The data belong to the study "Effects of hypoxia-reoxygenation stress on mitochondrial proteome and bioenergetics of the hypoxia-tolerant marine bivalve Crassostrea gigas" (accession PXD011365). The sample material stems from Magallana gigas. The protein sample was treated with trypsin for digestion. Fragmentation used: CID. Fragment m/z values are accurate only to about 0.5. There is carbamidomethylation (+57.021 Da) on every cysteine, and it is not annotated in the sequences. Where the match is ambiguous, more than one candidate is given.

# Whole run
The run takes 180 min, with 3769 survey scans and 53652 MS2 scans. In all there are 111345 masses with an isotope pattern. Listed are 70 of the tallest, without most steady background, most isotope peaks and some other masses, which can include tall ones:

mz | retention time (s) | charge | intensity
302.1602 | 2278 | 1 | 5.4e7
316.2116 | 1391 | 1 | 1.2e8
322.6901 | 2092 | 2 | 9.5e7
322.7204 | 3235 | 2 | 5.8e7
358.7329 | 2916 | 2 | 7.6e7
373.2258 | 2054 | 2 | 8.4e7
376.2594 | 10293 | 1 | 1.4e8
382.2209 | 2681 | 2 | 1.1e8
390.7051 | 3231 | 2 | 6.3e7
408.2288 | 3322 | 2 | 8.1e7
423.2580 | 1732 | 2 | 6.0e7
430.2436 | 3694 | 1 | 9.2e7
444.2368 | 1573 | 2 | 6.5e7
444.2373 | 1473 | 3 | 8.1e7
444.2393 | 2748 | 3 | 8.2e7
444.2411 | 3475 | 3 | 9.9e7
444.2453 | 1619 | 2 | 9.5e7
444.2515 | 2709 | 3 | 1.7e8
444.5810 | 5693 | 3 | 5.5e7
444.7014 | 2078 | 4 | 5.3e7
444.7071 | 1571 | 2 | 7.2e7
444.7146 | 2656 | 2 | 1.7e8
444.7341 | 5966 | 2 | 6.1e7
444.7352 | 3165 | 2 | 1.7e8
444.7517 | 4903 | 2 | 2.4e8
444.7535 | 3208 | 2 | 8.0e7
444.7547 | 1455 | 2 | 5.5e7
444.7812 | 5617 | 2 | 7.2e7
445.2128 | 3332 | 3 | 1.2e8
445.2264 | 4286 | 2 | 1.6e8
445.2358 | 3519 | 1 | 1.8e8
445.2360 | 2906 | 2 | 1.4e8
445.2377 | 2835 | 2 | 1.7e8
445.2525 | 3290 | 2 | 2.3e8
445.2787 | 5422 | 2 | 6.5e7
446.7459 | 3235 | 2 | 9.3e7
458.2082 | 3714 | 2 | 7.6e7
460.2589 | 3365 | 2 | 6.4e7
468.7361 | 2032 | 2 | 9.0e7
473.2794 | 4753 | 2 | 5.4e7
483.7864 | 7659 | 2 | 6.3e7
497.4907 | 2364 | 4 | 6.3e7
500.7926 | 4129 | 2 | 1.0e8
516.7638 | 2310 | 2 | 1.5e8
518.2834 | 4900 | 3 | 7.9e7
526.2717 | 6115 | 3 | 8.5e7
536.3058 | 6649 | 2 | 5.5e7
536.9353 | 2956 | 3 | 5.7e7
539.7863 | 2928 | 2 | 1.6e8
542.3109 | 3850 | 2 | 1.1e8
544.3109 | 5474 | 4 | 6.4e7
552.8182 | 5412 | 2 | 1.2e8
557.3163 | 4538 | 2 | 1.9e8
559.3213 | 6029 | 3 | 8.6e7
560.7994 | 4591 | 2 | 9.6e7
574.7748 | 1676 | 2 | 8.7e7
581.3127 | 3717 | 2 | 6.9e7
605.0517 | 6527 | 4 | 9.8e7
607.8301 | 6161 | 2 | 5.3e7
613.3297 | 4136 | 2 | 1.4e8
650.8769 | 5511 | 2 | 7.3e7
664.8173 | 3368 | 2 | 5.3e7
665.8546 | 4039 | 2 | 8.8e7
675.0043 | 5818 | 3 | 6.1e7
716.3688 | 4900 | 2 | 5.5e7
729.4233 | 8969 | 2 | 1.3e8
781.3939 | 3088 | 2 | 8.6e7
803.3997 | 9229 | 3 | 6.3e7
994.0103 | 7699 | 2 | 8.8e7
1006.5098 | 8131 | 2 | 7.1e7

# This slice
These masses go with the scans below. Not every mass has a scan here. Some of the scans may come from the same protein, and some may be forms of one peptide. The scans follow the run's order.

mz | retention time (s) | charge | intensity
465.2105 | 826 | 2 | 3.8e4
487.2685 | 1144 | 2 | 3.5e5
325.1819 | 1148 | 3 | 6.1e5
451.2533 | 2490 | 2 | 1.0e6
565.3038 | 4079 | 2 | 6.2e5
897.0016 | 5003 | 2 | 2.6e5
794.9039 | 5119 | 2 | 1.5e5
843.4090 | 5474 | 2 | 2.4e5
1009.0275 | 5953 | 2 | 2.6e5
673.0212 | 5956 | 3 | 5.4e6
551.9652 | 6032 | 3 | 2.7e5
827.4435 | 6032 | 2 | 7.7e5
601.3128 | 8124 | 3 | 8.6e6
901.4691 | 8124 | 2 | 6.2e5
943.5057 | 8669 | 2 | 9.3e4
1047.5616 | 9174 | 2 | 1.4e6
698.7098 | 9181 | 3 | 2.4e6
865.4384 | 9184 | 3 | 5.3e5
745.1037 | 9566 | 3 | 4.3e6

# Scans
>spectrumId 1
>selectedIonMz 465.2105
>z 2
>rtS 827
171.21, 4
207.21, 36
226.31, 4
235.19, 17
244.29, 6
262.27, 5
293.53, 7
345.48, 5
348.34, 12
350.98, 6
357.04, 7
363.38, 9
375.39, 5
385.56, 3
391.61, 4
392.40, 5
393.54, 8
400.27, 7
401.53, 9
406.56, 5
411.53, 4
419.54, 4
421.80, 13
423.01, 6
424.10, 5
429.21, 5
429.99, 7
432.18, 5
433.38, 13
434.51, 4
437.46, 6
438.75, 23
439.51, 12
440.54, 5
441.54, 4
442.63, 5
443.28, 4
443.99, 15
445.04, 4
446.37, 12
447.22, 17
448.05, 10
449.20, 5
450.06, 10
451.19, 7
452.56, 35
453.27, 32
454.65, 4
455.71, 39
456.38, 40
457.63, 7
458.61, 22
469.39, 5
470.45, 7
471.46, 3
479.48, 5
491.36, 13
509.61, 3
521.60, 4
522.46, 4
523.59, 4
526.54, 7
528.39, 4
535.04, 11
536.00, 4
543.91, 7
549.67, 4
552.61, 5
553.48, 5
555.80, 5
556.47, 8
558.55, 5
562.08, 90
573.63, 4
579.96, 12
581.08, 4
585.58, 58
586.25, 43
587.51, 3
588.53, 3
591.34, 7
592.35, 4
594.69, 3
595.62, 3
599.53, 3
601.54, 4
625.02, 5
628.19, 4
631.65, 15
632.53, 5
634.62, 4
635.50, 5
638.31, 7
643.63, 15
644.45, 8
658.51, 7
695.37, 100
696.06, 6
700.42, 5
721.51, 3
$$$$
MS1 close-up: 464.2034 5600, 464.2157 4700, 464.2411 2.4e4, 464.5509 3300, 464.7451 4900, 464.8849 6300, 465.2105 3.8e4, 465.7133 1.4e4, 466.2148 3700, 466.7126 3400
Peak assignments:
* 262.27 = y2 +SR
* 363.38 = y3 +T
* 491.36 = y4 +Q
* 638.31 = y5 +M[Oxidation]
* 695.37 = y6 +G
* 348.34 = y6++
* 421.80 = y7++ +F
* 235.19 = b2 +SF
* 207.21 = a2
* 456.38 = precursor-H2O++
Proposed peptides: {"SFGM[Oxidation]QTSR": 0.98}
Protein: Mitochondrial carrier-like protein 2 (A0A8W8J9K7, Magallana gigas)

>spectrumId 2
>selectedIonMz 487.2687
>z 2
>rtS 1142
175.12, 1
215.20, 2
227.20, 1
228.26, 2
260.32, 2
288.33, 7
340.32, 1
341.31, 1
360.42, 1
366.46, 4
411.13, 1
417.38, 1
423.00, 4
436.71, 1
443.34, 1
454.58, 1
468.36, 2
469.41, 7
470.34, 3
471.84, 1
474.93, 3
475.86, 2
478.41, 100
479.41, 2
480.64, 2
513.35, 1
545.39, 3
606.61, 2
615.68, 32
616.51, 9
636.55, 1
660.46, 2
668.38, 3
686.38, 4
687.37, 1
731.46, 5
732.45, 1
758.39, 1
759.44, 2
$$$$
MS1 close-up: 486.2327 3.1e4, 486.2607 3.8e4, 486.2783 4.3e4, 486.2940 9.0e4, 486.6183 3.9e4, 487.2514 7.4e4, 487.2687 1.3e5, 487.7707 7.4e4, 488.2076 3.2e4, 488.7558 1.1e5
Peak assignments:
* 288.33 = y2 +IR
* 545.39 = y4 +KE
* 731.46 = y6 +AD
* 366.46 = y6++
* 423.00 = y7++ +I
* 686.38 = b6
* 668.38 = b6-H2O
* 215.20 = a2
* 478.41 = precursor-H2O++
* 687.37 = b6 iso1
* 732.45 = y6 iso1
Proposed peptides: {"EIADKEIR": 0.98}
Protein: 28S ribosomal protein S14, mitochondrial (CGI_10012469, K1QGS3, Magallana gigas)

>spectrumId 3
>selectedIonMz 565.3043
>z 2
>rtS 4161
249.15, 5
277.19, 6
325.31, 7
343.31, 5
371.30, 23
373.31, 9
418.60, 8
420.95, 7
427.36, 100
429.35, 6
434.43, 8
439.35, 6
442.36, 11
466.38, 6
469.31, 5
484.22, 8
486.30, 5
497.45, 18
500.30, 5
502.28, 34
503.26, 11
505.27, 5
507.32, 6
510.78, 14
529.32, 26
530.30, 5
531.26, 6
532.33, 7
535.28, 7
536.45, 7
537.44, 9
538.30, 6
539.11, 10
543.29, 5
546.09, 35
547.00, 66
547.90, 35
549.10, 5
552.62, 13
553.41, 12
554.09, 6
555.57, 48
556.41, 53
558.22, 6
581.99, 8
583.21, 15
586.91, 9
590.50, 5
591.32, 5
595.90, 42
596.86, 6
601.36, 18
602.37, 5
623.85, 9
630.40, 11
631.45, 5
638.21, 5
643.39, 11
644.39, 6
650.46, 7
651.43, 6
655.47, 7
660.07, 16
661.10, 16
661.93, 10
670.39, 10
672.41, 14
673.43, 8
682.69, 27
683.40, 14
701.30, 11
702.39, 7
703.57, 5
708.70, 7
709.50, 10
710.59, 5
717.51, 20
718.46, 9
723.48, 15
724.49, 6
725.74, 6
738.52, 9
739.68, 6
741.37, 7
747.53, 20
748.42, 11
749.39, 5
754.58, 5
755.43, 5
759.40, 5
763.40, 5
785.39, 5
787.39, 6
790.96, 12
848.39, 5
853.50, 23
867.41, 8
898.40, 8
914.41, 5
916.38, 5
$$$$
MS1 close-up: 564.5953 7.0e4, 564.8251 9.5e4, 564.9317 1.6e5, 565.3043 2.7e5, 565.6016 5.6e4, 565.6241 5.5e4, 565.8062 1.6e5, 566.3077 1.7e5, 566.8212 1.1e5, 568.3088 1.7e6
Peak assignments:
* 371.30 = y3 +PVR
* 442.36 = y4 +A
* 529.32 = y5 +S
* 643.39 = y6 +N
* 853.50 = y8 +PL
* 427.36 = y8++
* 277.19 = b2 +EF
* 601.36 = b5 +PLN
* 759.40 = b7 +SA
* 469.31 = b4-H2O
* 670.39 = b6-H2O
* 741.37 = b7-H2O
* 249.15 = a2
* 556.41 = precursor-H2O++
* 530.30 = y5 iso1
* 602.37 = b5 iso1
* 644.39 = y6 iso1
Proposed peptides: {"EFPLNSAPVR": 0.98}
Protein: 28S ribosomal protein S14, mitochondrial (CGI_10012469, K1QGS3, Magallana gigas)

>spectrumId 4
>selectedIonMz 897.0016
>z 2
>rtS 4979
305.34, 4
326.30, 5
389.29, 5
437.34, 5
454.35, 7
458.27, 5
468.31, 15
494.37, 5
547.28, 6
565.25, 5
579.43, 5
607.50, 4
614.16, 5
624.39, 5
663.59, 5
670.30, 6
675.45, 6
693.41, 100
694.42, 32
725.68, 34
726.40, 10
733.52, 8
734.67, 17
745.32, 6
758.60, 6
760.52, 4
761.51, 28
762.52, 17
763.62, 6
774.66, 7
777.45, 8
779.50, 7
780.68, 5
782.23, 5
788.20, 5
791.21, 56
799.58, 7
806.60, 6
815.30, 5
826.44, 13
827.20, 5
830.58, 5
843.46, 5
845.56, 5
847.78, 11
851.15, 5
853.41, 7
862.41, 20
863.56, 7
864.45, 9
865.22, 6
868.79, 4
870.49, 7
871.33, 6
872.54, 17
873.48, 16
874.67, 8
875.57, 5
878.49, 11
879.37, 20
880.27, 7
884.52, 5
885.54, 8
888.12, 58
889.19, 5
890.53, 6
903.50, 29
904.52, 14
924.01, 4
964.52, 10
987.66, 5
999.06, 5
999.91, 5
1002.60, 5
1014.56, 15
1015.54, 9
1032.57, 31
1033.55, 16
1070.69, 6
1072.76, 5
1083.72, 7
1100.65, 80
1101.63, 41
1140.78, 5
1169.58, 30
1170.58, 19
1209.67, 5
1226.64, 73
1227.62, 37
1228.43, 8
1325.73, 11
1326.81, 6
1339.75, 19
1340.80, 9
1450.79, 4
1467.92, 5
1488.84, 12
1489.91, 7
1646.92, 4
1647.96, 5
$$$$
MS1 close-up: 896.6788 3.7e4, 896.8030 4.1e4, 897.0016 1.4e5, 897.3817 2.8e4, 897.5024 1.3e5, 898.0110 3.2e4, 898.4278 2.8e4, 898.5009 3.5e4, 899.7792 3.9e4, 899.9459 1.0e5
Peak assignments:
* 305.34 = y3 +SAK
* 468.31 = y4 +Y
* 693.41 = y6 +PQ
* 806.60 = y7 +L
* 903.50 = y8 +P
* 1032.57 = y9 +E
* 1169.58 = y10 +H
* 1226.64 = y11 +G
* 1339.75 = y12 +L
* 1467.92 = y13 +Q
* 734.67 = y13++
* 791.21 = y14++ +I
* 847.78 = y15++ +L
* 326.30 = b3 +VLI
* 454.35 = b4 +Q
* 624.39 = b6 +LG
* 761.51 = b7 +H
* 890.53 = b8 +E
* 987.66 = b9 +P
* 1100.65 = b10 +L
* 1325.73 = b12 +PQ
* 1488.84 = b13 +Y
* 1646.92 = b15 +SA
* 675.45 = y6-H2O
* 885.54 = y8-H2O
* 1014.56 = y9-H2O
* 1209.67 = y11-NH3
* 1450.79 = y13-NH3
* 437.34 = b4-NH3
* 607.50 = b6-NH3
* 872.54 = b8-H2O
* 1083.72 = b10-NH3
* 733.52 = a7
* 888.12 = precursor-H2O++
* 694.42 = y6 iso1
* 762.52 = b7 iso1
* 904.52 = y8 iso1
* 1033.55 = y9 iso1
* 1101.63 = b10 iso1
* 1170.58 = y10 iso1
* 1227.62 = y11 iso1
* 1326.81 = b12 iso1
* 1340.80 = y12 iso1
* 1489.91 = b13 iso1
* 1647.96 = b15 iso1
Proposed peptides: {"VLIQLGHEPLPQYSAK": 0.99}
Protein: Mitochondrial carrier-like protein 2 (A0A8W8J9K7, Magallana gigas)

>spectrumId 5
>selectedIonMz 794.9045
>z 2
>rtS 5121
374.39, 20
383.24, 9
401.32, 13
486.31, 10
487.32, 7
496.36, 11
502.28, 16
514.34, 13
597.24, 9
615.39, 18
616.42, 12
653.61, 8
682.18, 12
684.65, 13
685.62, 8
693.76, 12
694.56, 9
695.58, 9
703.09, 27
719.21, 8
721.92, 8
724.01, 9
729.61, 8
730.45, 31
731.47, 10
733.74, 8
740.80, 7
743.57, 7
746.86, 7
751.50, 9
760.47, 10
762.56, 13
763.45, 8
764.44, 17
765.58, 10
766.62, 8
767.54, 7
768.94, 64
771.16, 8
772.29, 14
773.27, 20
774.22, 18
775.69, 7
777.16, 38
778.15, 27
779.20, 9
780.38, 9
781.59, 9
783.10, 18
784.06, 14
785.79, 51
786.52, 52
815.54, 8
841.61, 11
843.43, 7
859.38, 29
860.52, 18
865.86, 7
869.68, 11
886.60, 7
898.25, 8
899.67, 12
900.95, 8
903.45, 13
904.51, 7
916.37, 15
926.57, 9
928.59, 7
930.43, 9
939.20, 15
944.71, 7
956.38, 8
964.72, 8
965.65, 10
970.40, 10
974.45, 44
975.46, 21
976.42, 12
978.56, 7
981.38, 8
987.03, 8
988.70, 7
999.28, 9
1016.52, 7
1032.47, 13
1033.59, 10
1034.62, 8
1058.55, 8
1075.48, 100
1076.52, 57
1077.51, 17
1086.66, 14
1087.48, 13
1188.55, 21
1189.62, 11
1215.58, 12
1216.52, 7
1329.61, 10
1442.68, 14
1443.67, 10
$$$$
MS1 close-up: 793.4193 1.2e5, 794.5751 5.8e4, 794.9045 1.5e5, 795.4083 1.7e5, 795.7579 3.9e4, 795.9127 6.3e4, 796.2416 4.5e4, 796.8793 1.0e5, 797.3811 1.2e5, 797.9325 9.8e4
Peak assignments:
* 502.28 = y4
* 730.45 = y6 +DL
* 974.45 = y8 +DE
* 1075.48 = y9 +T
* 1188.55 = y10 +I
* 703.09 = y12++ +SE
* 401.32 = b4
* 514.34 = b5 +I
* 1215.58 = b11
* 1329.61 = b12 +N
* 1442.68 = b13 +L
* 1058.55 = y9-NH3
* 383.24 = b4-H2O
* 496.36 = b5-H2O
* 597.24 = b6-H2O
* 956.38 = b9-H2O
* 486.31 = a5
* 615.39 = y5 or b6
* 859.38 = b8 or y7
* 785.79 = precursor-H2O++
* 731.47 = y6 iso1
* 975.46 = y8 iso1
* 1076.52 = y9 iso1
* 1189.62 = y10 iso1
* 1216.52 = b11 iso1
* 1443.67 = b13 iso1
Proposed peptides: {"LASEITDEDLQNLK": 0.99}
Protein: Poly [ADP-ribose] polymerase (A0A8W8LQJ4, Magallana gigas)

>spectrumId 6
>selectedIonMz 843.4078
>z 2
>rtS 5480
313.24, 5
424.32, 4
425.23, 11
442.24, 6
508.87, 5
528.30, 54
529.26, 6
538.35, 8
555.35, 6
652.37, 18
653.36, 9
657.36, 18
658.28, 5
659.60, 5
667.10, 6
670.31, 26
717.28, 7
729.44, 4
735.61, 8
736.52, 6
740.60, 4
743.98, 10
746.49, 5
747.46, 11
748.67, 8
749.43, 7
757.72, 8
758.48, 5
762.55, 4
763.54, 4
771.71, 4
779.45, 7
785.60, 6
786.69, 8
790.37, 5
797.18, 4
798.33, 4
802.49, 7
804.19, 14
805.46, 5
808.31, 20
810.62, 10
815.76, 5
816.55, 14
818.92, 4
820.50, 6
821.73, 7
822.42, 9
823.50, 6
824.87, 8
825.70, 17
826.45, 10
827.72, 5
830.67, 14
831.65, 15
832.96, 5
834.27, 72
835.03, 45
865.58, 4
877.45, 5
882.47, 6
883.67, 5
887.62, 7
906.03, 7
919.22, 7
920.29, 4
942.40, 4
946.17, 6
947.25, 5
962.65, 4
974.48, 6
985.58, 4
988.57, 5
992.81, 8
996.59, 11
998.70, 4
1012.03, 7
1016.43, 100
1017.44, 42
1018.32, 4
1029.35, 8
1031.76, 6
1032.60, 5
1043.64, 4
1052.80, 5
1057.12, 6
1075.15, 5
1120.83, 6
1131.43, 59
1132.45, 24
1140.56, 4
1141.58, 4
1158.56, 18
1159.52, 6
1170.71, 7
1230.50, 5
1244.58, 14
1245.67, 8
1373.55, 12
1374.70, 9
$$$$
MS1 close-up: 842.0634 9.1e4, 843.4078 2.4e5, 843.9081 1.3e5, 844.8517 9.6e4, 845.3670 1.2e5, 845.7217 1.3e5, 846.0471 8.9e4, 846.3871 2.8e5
Peak assignments:
* 528.30 = y4
* 657.36 = y5 +E
* 804.19 = y6 +F
* 1016.43 = y8 +PD
* 1131.43 = y9 +D
* 1244.58 = y10 +I
* 1373.55 = y11 +E
* 743.98 = y12++ +I
* 313.24 = b3 +QAI
* 442.24 = b4 +E
* 555.35 = b5 +I
* 670.31 = b6 +D
* 882.47 = b8 +PD
* 1029.35 = b9 +F
* 1158.56 = b10 +E
* 424.32 = b4-H2O
* 425.23 = b4-NH3
* 538.35 = b5-NH3
* 652.37 = b6-H2O
* 1140.56 = b10-H2O
* 834.27 = precursor-H2O++
* 529.26 = y4 iso1
* 658.28 = y5 iso1
* 1017.44 = y8 iso1
* 1132.45 = y9 iso1
* 1159.52 = b10 iso1
* 1245.67 = y10 iso1
* 1374.70 = y11 iso1
Proposed peptides: {"QAIEIDPDFEPQQR": 0.99}
Protein: Forkhead box protein O (CGI_10007980, K1QQA0, Magallana gigas)

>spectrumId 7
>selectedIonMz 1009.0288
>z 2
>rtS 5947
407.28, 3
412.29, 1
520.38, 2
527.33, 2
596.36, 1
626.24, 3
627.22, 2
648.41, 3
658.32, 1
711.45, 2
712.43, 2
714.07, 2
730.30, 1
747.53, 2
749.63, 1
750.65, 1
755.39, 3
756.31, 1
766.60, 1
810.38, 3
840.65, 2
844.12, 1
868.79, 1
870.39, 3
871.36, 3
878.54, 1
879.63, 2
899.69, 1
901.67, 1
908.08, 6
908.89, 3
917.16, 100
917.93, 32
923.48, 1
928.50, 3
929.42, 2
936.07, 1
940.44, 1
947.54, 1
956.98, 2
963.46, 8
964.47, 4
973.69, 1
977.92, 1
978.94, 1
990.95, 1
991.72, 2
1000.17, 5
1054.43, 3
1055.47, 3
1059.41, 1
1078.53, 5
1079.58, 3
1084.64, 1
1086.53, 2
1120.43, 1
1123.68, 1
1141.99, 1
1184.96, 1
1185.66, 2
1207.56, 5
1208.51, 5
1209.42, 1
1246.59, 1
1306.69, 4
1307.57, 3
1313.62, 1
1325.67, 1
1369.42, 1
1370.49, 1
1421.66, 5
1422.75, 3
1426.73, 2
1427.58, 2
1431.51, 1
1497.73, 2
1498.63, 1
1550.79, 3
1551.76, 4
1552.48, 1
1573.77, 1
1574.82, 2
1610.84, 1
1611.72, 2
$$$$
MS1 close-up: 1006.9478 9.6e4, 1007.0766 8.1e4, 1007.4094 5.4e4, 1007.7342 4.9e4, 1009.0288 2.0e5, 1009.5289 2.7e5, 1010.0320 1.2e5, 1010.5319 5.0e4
Peak assignments:
* 407.28 = y3 +FIK
* 648.41 = y5 +QI
* 963.46 = y8 +SEV
* 1078.53 = y9 +D
* 1207.56 = y10 +E
* 1306.69 = y11 +V
* 1421.66 = y12 +D
* 1550.79 = y13 +E
* 917.16 = y16++ +PGK
* 810.38 = b8
* 1054.43 = b10 +ED
* 908.08 = y16-H2O++
* 1000.17 = precursor-H2O++
* 964.47 = y8 iso1
* 1079.58 = y9 iso1
* 1307.57 = y11 iso1
* 1422.75 = y12 iso1
Proposed peptides: {"ALPGKEDVEDSEVQIFIK": 0.99}
Protein: Mitochondrial carrier-like protein 2 (A0A8W8J9K7, Magallana gigas)

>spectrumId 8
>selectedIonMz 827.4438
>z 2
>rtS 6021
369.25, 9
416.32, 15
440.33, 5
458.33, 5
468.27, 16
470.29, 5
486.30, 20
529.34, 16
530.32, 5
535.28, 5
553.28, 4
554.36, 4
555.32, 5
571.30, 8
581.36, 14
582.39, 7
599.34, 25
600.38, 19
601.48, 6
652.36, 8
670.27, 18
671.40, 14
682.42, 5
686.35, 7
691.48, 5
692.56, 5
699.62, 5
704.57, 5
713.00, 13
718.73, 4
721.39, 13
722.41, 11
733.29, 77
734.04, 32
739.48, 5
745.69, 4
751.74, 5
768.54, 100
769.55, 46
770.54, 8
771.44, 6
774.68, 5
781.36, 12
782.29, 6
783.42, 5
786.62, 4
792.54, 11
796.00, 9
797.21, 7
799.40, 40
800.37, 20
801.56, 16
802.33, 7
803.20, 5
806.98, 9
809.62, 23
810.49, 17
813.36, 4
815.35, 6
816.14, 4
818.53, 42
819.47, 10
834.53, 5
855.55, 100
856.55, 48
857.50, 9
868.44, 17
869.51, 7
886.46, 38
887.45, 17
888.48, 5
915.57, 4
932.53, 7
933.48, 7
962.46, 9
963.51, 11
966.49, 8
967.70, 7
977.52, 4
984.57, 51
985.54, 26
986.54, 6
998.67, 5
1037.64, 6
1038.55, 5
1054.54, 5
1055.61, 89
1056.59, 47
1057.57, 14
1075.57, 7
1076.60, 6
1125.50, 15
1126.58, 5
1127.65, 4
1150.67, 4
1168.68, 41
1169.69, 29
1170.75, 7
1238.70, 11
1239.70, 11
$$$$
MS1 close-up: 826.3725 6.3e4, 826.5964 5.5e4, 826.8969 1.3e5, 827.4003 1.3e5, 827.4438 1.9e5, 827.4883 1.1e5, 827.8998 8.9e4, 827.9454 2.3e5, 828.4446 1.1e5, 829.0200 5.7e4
Peak assignments:
* 416.32 = y3 +QLR
* 529.34 = y4 +L
* 600.38 = y5 +A
* 671.40 = y6 +A
* 768.54 = y7 +P
* 855.55 = y8 +S
* 984.57 = y9 +E
* 1055.61 = y10 +A
* 1168.68 = y11 +I
* 486.30 = b5
* 599.34 = b6 +I
* 670.27 = b7 +A
* 799.40 = b8 +E
* 886.46 = b9 +S
* 1054.54 = b11 +PA
* 1125.50 = b12 +A
* 1238.70 = b13 +L
* 1037.64 = y10-H2O
* 1150.67 = y11-H2O
* 369.25 = b4-H2O
* 468.27 = b5-H2O
* 581.36 = b6-H2O
* 652.36 = b7-H2O
* 781.36 = b8-H2O
* 868.44 = b9-H2O
* 458.33 = a5
* 571.30 = a6
* 818.53 = precursor-H2O++
* 530.32 = y4 iso1
* 601.48 = y5 iso1
* 769.55 = y7 iso1
* 782.29 = b8-H2O iso1
* 800.37 = b8 iso1
* 856.55 = y8 iso1
* 869.51 = b9-H2O iso1
* 887.45 = b9 iso1
* 985.54 = y9 iso1
* 1056.59 = y10 iso1
* 1126.58 = b12 iso1
* 1169.69 = y11 iso1
* 1239.70 = b13 iso1
Proposed peptides: {"EAADVIAESPAALQLR": 0.99}
Protein: Band 7 domain-containing protein (A0A8W8KSW7, Magallana gigas)

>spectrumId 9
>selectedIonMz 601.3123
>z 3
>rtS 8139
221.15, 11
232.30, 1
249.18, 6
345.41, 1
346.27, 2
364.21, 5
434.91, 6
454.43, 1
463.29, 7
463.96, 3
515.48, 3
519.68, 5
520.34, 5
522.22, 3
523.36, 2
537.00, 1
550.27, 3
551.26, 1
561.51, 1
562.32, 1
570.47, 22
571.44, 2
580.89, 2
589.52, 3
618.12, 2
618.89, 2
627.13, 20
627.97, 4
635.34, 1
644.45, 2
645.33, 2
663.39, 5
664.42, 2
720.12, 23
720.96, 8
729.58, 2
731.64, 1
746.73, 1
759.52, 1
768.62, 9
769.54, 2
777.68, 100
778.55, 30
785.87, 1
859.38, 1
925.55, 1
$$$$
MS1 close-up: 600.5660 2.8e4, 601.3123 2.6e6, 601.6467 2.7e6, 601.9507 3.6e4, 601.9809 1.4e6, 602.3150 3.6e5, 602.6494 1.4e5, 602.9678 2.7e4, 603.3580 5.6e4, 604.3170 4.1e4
Peak assignments:
* 515.48 = y5
* 434.91 = y8++ +HTD
* 925.55 = y9 +G
* 463.29 = y9++
* 570.47 = y11++ +TI
* 627.13 = y12++ +L
* 720.12 = y13++ +W
* 777.68 = y14++ +D
* 249.18 = b2 +TF
* 364.21 = b3 +D
* 550.27 = b4 +W
* 663.39 = b5 +L
* 768.62 = y14-H2O++
* 645.33 = b5-H2O
* 221.15 = a2
* 551.26 = b4 iso1
* 664.42 = b5 iso1
Proposed peptides: {"TFDWLTIGHTDGILGR": 0.99}
Protein: Extracellular superoxide dismutase [Cu-Zn] (CGI_10004092, K1PY89, Magallana gigas)

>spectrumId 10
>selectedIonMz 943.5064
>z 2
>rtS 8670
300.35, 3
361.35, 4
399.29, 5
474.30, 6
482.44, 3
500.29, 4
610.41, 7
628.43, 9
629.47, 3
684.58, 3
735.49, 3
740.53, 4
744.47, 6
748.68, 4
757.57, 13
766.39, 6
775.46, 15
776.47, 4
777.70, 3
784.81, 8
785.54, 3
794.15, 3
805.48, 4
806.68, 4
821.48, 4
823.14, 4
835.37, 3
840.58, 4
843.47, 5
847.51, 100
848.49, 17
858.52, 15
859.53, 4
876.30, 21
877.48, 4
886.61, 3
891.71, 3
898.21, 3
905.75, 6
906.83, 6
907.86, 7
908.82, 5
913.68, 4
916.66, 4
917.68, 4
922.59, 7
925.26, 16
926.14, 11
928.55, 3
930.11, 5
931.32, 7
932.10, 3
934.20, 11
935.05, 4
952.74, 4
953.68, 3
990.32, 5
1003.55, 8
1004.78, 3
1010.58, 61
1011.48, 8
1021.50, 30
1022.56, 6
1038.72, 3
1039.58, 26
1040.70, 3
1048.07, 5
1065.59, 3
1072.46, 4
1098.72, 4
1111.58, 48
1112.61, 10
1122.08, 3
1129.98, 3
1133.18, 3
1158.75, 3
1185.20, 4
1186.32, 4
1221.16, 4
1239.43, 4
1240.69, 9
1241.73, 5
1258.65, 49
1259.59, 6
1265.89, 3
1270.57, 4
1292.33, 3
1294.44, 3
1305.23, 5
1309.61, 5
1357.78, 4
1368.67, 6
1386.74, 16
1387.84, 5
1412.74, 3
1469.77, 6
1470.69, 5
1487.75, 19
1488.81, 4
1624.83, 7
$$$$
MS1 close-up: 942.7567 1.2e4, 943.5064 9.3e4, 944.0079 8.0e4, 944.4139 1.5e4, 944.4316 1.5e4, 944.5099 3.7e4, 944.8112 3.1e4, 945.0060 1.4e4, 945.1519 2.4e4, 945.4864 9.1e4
Peak assignments:
* 361.35 = y3 +VSR
* 474.30 = y4 +L
* 847.51 = y7 +PFE
* 1010.58 = y8 +Y
* 1111.58 = y9 +T
* 1258.65 = y10 +F
* 1386.74 = y11 +Q
* 1487.75 = y12 +T
* 843.47 = y14++ +VV
* 300.35 = b3 +SLV
* 399.29 = b4 +V
* 500.29 = b5 +T
* 628.43 = b6 +Q
* 775.46 = b7 +F
* 1039.58 = b9 +TY
* 1412.74 = b12 +PFE
* 1624.83 = b14 +LV
* 1240.69 = y10-H2O
* 1368.67 = y11-H2O
* 1469.77 = y12-H2O
* 610.41 = b6-H2O
* 757.57 = b7-H2O
* 858.52 = b8-H2O
* 1021.50 = b9-H2O
* 934.20 = precursor-H2O++
* 629.47 = b6 iso1
* 776.47 = b7 iso1
* 848.49 = y7 iso1
* 1011.48 = y8 iso1
* 1040.70 = b9 iso1
* 1112.61 = y9 iso1
* 1259.59 = y10 iso1
* 1387.84 = y11 iso1
* 1488.81 = y12 iso1
Proposed peptides: {"SLVVTQFTYPFELVSR": 0.99}
Protein: Mitochondrial carrier-like protein 2 (A0A8W8J9K7, Magallana gigas)

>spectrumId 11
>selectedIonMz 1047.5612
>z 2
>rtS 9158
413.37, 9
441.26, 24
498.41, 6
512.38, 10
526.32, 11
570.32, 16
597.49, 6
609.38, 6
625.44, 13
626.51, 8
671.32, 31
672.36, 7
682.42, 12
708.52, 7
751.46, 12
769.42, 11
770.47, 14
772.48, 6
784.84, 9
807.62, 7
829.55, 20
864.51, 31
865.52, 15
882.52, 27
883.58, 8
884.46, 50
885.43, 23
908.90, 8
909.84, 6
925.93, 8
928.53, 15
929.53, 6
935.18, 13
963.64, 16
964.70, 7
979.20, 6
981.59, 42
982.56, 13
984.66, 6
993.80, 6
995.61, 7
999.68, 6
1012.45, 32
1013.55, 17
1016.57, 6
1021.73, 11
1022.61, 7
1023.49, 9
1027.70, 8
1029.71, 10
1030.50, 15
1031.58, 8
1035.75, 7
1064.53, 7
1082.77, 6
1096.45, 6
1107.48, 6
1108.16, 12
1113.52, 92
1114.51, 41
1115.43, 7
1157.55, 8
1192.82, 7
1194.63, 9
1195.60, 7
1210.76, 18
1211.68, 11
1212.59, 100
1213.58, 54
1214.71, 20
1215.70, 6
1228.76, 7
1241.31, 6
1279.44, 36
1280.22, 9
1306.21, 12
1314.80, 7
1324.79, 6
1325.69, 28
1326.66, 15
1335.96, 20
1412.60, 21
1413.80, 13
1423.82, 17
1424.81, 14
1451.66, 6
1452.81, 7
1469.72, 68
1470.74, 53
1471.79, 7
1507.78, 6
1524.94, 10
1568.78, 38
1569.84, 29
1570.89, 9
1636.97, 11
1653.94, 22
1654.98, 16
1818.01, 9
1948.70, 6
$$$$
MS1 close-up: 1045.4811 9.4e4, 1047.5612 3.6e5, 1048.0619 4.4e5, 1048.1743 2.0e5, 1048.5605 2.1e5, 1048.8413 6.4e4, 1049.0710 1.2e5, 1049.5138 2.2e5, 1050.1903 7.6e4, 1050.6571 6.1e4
Peak assignments:
* 441.26 = y3 +YMK
* 570.32 = y4 +E
* 671.32 = y5 +T
* 770.47 = y6 +V
* 884.46 = y7 +N
* 1012.45 = y8 +Q
* 1113.52 = y9 +T
* 1212.59 = y10 +V
* 1325.69 = y11 +I
* 1412.60 = y12 +S
* 1469.72 = y13 +G
* 1568.78 = y14 +V
* 784.84 = y14++
* 413.37 = b4
* 526.32 = b5 +I
* 625.44 = b6 +V
* 682.42 = b7 +G
* 769.42 = b8 +S
* 882.52 = b9 +I
* 981.59 = b10 +V
* 1082.77 = b11 +T
* 1210.76 = b12 +Q
* 1324.79 = b13 +N
* 1423.82 = b14 +V
* 1524.94 = b15 +T
* 1653.94 = b16 +E
* 1096.45 = y9-NH3
* 1194.63 = y10-H2O
* 1451.66 = y13-H2O
* 1452.81 = y13-NH3
* 751.46 = b8-H2O
* 864.51 = b9-H2O
* 963.64 = b10-H2O
* 1064.53 = b11-H2O
* 1192.82 = b12-H2O
* 1507.78 = b15-NH3
* 1636.97 = b16-NH3
* 498.41 = a5
* 597.49 = a6
* 672.36 = y5 iso1
* 865.52 = b9-H2O iso1
* 883.58 = b9 iso1
* 885.43 = y7 iso1
* 964.70 = b10-H2O iso1
* 982.56 = b10 iso1
* 1013.55 = y8 iso1
* 1114.51 = y9 iso1
* 1211.68 = b12 iso1
* 1213.58 = y10 iso1
* 1326.66 = y11 iso1
* 1424.81 = b14 iso1
* 1470.74 = y13 iso1
* 1569.84 = y14 iso1
* 1654.98 = b16 iso1
Proposed peptides: {"ILEGIVGSIVTQNVTEYMK": 0.99}
Protein: Mitochondrial carrier-like protein 2 (A0A8W8J9K7, Magallana gigas)

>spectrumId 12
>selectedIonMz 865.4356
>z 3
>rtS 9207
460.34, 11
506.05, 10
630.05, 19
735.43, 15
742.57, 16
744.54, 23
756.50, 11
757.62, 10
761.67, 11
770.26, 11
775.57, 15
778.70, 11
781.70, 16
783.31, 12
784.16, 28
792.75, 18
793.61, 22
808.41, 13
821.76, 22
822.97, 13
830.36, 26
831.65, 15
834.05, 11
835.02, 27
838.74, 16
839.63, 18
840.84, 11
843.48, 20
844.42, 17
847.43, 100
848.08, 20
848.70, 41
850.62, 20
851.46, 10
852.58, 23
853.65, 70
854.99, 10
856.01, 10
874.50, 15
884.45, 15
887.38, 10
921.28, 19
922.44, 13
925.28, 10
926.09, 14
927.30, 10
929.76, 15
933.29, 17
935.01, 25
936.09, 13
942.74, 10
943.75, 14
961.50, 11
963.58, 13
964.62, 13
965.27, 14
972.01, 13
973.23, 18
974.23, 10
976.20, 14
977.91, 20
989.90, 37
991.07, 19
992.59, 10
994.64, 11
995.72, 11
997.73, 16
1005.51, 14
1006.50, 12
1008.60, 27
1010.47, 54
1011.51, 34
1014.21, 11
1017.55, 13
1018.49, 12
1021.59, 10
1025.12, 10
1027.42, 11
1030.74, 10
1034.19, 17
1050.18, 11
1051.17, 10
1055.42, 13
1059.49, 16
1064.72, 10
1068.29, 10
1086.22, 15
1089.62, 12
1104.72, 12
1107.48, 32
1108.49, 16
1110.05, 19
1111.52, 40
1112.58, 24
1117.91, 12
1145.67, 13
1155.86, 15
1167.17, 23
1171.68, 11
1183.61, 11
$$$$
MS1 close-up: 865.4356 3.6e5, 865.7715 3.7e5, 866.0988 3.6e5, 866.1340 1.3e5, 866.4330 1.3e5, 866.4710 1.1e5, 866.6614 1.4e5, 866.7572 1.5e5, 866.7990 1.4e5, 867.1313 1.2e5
Against scan 10, this peptide measures about 708.29 Da heavier. Recurring here: that scan's y7, y8, y9 and y14++. Shifted by that mass: that scan's b4 to 1107.48 (b11 here).
Peak assignments:
* 847.43 = y7
* 1010.47 = y8 +Y
* 1111.52 = y9 +T
* 744.54 = y12++ +TQF
* 843.48 = y14++ +VV
* 1107.48 = b11
* 874.50 = b16++
* 1167.17 = b21++
* 1011.51 = y8 iso1
* 1108.49 = b11 iso1
* 1112.58 = y9 iso1
Proposed peptides: {"AYTAAACSLVVTQFTYPFELVSR": 0.90}
Protein: Mitochondrial carrier-like protein 2 (A0A8W8J9K7, Magallana gigas)

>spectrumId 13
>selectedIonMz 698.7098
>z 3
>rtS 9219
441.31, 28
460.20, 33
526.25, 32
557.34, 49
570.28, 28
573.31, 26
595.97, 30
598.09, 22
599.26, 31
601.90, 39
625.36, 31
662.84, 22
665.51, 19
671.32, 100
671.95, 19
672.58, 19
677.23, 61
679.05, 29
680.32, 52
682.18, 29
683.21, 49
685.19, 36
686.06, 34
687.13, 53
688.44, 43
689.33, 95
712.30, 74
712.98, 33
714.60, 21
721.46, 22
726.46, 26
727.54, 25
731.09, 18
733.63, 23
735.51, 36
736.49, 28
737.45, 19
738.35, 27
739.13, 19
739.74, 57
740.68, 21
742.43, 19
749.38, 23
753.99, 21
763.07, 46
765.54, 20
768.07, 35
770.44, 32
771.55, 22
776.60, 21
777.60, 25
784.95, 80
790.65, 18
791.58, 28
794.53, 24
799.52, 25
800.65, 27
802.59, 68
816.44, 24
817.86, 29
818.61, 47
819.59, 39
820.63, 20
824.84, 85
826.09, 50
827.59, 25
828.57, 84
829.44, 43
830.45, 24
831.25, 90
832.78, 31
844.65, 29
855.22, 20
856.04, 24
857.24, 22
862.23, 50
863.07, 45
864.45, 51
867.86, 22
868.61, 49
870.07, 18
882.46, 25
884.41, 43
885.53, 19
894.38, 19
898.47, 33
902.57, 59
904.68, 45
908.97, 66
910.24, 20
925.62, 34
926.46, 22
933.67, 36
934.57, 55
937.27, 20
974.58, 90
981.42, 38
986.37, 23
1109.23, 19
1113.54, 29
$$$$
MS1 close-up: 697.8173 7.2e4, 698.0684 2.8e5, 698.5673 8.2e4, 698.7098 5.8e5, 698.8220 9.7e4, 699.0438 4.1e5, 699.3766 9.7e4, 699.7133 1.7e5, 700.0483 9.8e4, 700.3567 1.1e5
The same neutral mass as scan 11, in a different charge state. Shared peaks include that scan's b9, y3, y4, y5, y6, y7, y9 and y14++.
Peak assignments:
* 441.31 = y3 +YMK
* 570.28 = y4 +E
* 671.32 = y5 +T
* 770.44 = y6 +V
* 884.41 = y7 +N
* 1113.54 = y9 +TQ
* 557.34 = y9++
* 735.51 = y13++
* 784.95 = y14++ +V
* 870.07 = y16++ +GI
* 934.57 = y17++ +E
* 526.25 = b5
* 625.36 = b6 +V
* 882.46 = b9 +GSI
* 662.84 = b13++
* 763.07 = b15++ +VT
* 827.59 = b16++ +E
* 908.97 = b17++ +Y
* 974.58 = b18++ +M
* 885.53 = y7 iso1
Proposed peptides: {"ILEGIVGSIVTQNVTEYMK": 0.99}
Protein: Mitochondrial carrier-like protein 2 (A0A8W8J9K7, Magallana gigas)

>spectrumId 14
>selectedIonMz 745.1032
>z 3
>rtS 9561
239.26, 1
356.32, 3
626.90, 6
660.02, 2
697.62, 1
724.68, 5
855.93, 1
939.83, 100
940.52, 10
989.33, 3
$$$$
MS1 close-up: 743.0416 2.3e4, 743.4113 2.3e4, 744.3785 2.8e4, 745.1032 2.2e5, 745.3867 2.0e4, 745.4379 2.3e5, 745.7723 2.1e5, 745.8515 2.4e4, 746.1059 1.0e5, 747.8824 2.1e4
Peak assignments:
* 939.83 = y19++
* 626.90 = y19+++
* 989.33 = y20++ +V
* 356.32 = b3 +[Acetyl]-TLV
Proposed peptides: {"[Acetyl]-TLVPAGVSAVIITALHPLGYAK": 0.60}
Protein: Mitochondrial carrier-like protein 2 (A0A8W8J9K7, Magallana gigas), if the peptide is right

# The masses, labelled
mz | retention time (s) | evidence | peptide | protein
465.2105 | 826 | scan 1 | SFGM[Oxidation]QTSR | Mitochondrial carrier-like protein 2 (A0A8W8J9K7)
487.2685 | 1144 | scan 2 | EIADKEIR | 28S ribosomal protein S14, mitochondrial (K1QGS3)
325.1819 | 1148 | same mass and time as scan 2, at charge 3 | EIADKEIR | 28S ribosomal protein S14, mitochondrial (K1QGS3)
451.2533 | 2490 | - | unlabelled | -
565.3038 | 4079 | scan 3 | EFPLNSAPVR | 28S ribosomal protein S14, mitochondrial (K1QGS3)
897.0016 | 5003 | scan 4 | VLIQLGHEPLPQYSAK | Mitochondrial carrier-like protein 2 (A0A8W8J9K7)
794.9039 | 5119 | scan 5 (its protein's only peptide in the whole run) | LASEITDEDLQNLK | Poly [ADP-ribose] polymerase (A0A8W8LQJ4) (rests on one peptide)
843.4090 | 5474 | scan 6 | QAIEIDPDFEPQQR | Forkhead box protein O (K1QQA0)
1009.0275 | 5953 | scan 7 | ALPGKEDVEDSEVQIFIK | Mitochondrial carrier-like protein 2 (A0A8W8J9K7)
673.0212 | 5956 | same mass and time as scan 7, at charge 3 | ALPGKEDVEDSEVQIFIK | Mitochondrial carrier-like protein 2 (A0A8W8J9K7)
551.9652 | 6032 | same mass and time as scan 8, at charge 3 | EAADVIAESPAALQLR | Band 7 domain-containing protein (A0A8W8KSW7)
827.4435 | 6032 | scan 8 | EAADVIAESPAALQLR | Band 7 domain-containing protein (A0A8W8KSW7)
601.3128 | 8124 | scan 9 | TFDWLTIGHTDGILGR | Extracellular superoxide dismutase [Cu-Zn] (K1PY89)
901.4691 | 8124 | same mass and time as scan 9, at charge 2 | TFDWLTIGHTDGILGR | Extracellular superoxide dismutase [Cu-Zn] (K1PY89)
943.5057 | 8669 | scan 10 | SLVVTQFTYPFELVSR | Mitochondrial carrier-like protein 2 (A0A8W8J9K7)
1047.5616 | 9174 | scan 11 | ILEGIVGSIVTQNVTEYMK | Mitochondrial carrier-like protein 2 (A0A8W8J9K7)
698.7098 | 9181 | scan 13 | ILEGIVGSIVTQNVTEYMK | Mitochondrial carrier-like protein 2 (A0A8W8J9K7)
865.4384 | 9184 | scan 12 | AYTAAACSLVVTQFTYPFELVSR | Mitochondrial carrier-like protein 2 (A0A8W8J9K7)
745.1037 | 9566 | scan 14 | [Acetyl]-TLVPAGVSAVIITALHPLGYAK (uncertain) | Mitochondrial carrier-like protein 2 (A0A8W8J9K7), if the peptide is right

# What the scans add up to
- Scans 1, 4, 7, 10, 11, 12 and 13: 6 peptides of Mitochondrial carrier-like protein 2 (A0A8W8J9K7, Magallana gigas). These scans cover residues 24-39, 77-95, 97-122 and 211-233 of its 287 residues. Scan 14 may belong here too.
- Scans 2 and 3: 2 peptides of 28S ribosomal protein S14, mitochondrial (CGI_10012469, K1QGS3, Magallana gigas). These scans cover residues 82-99 of its 141 residues.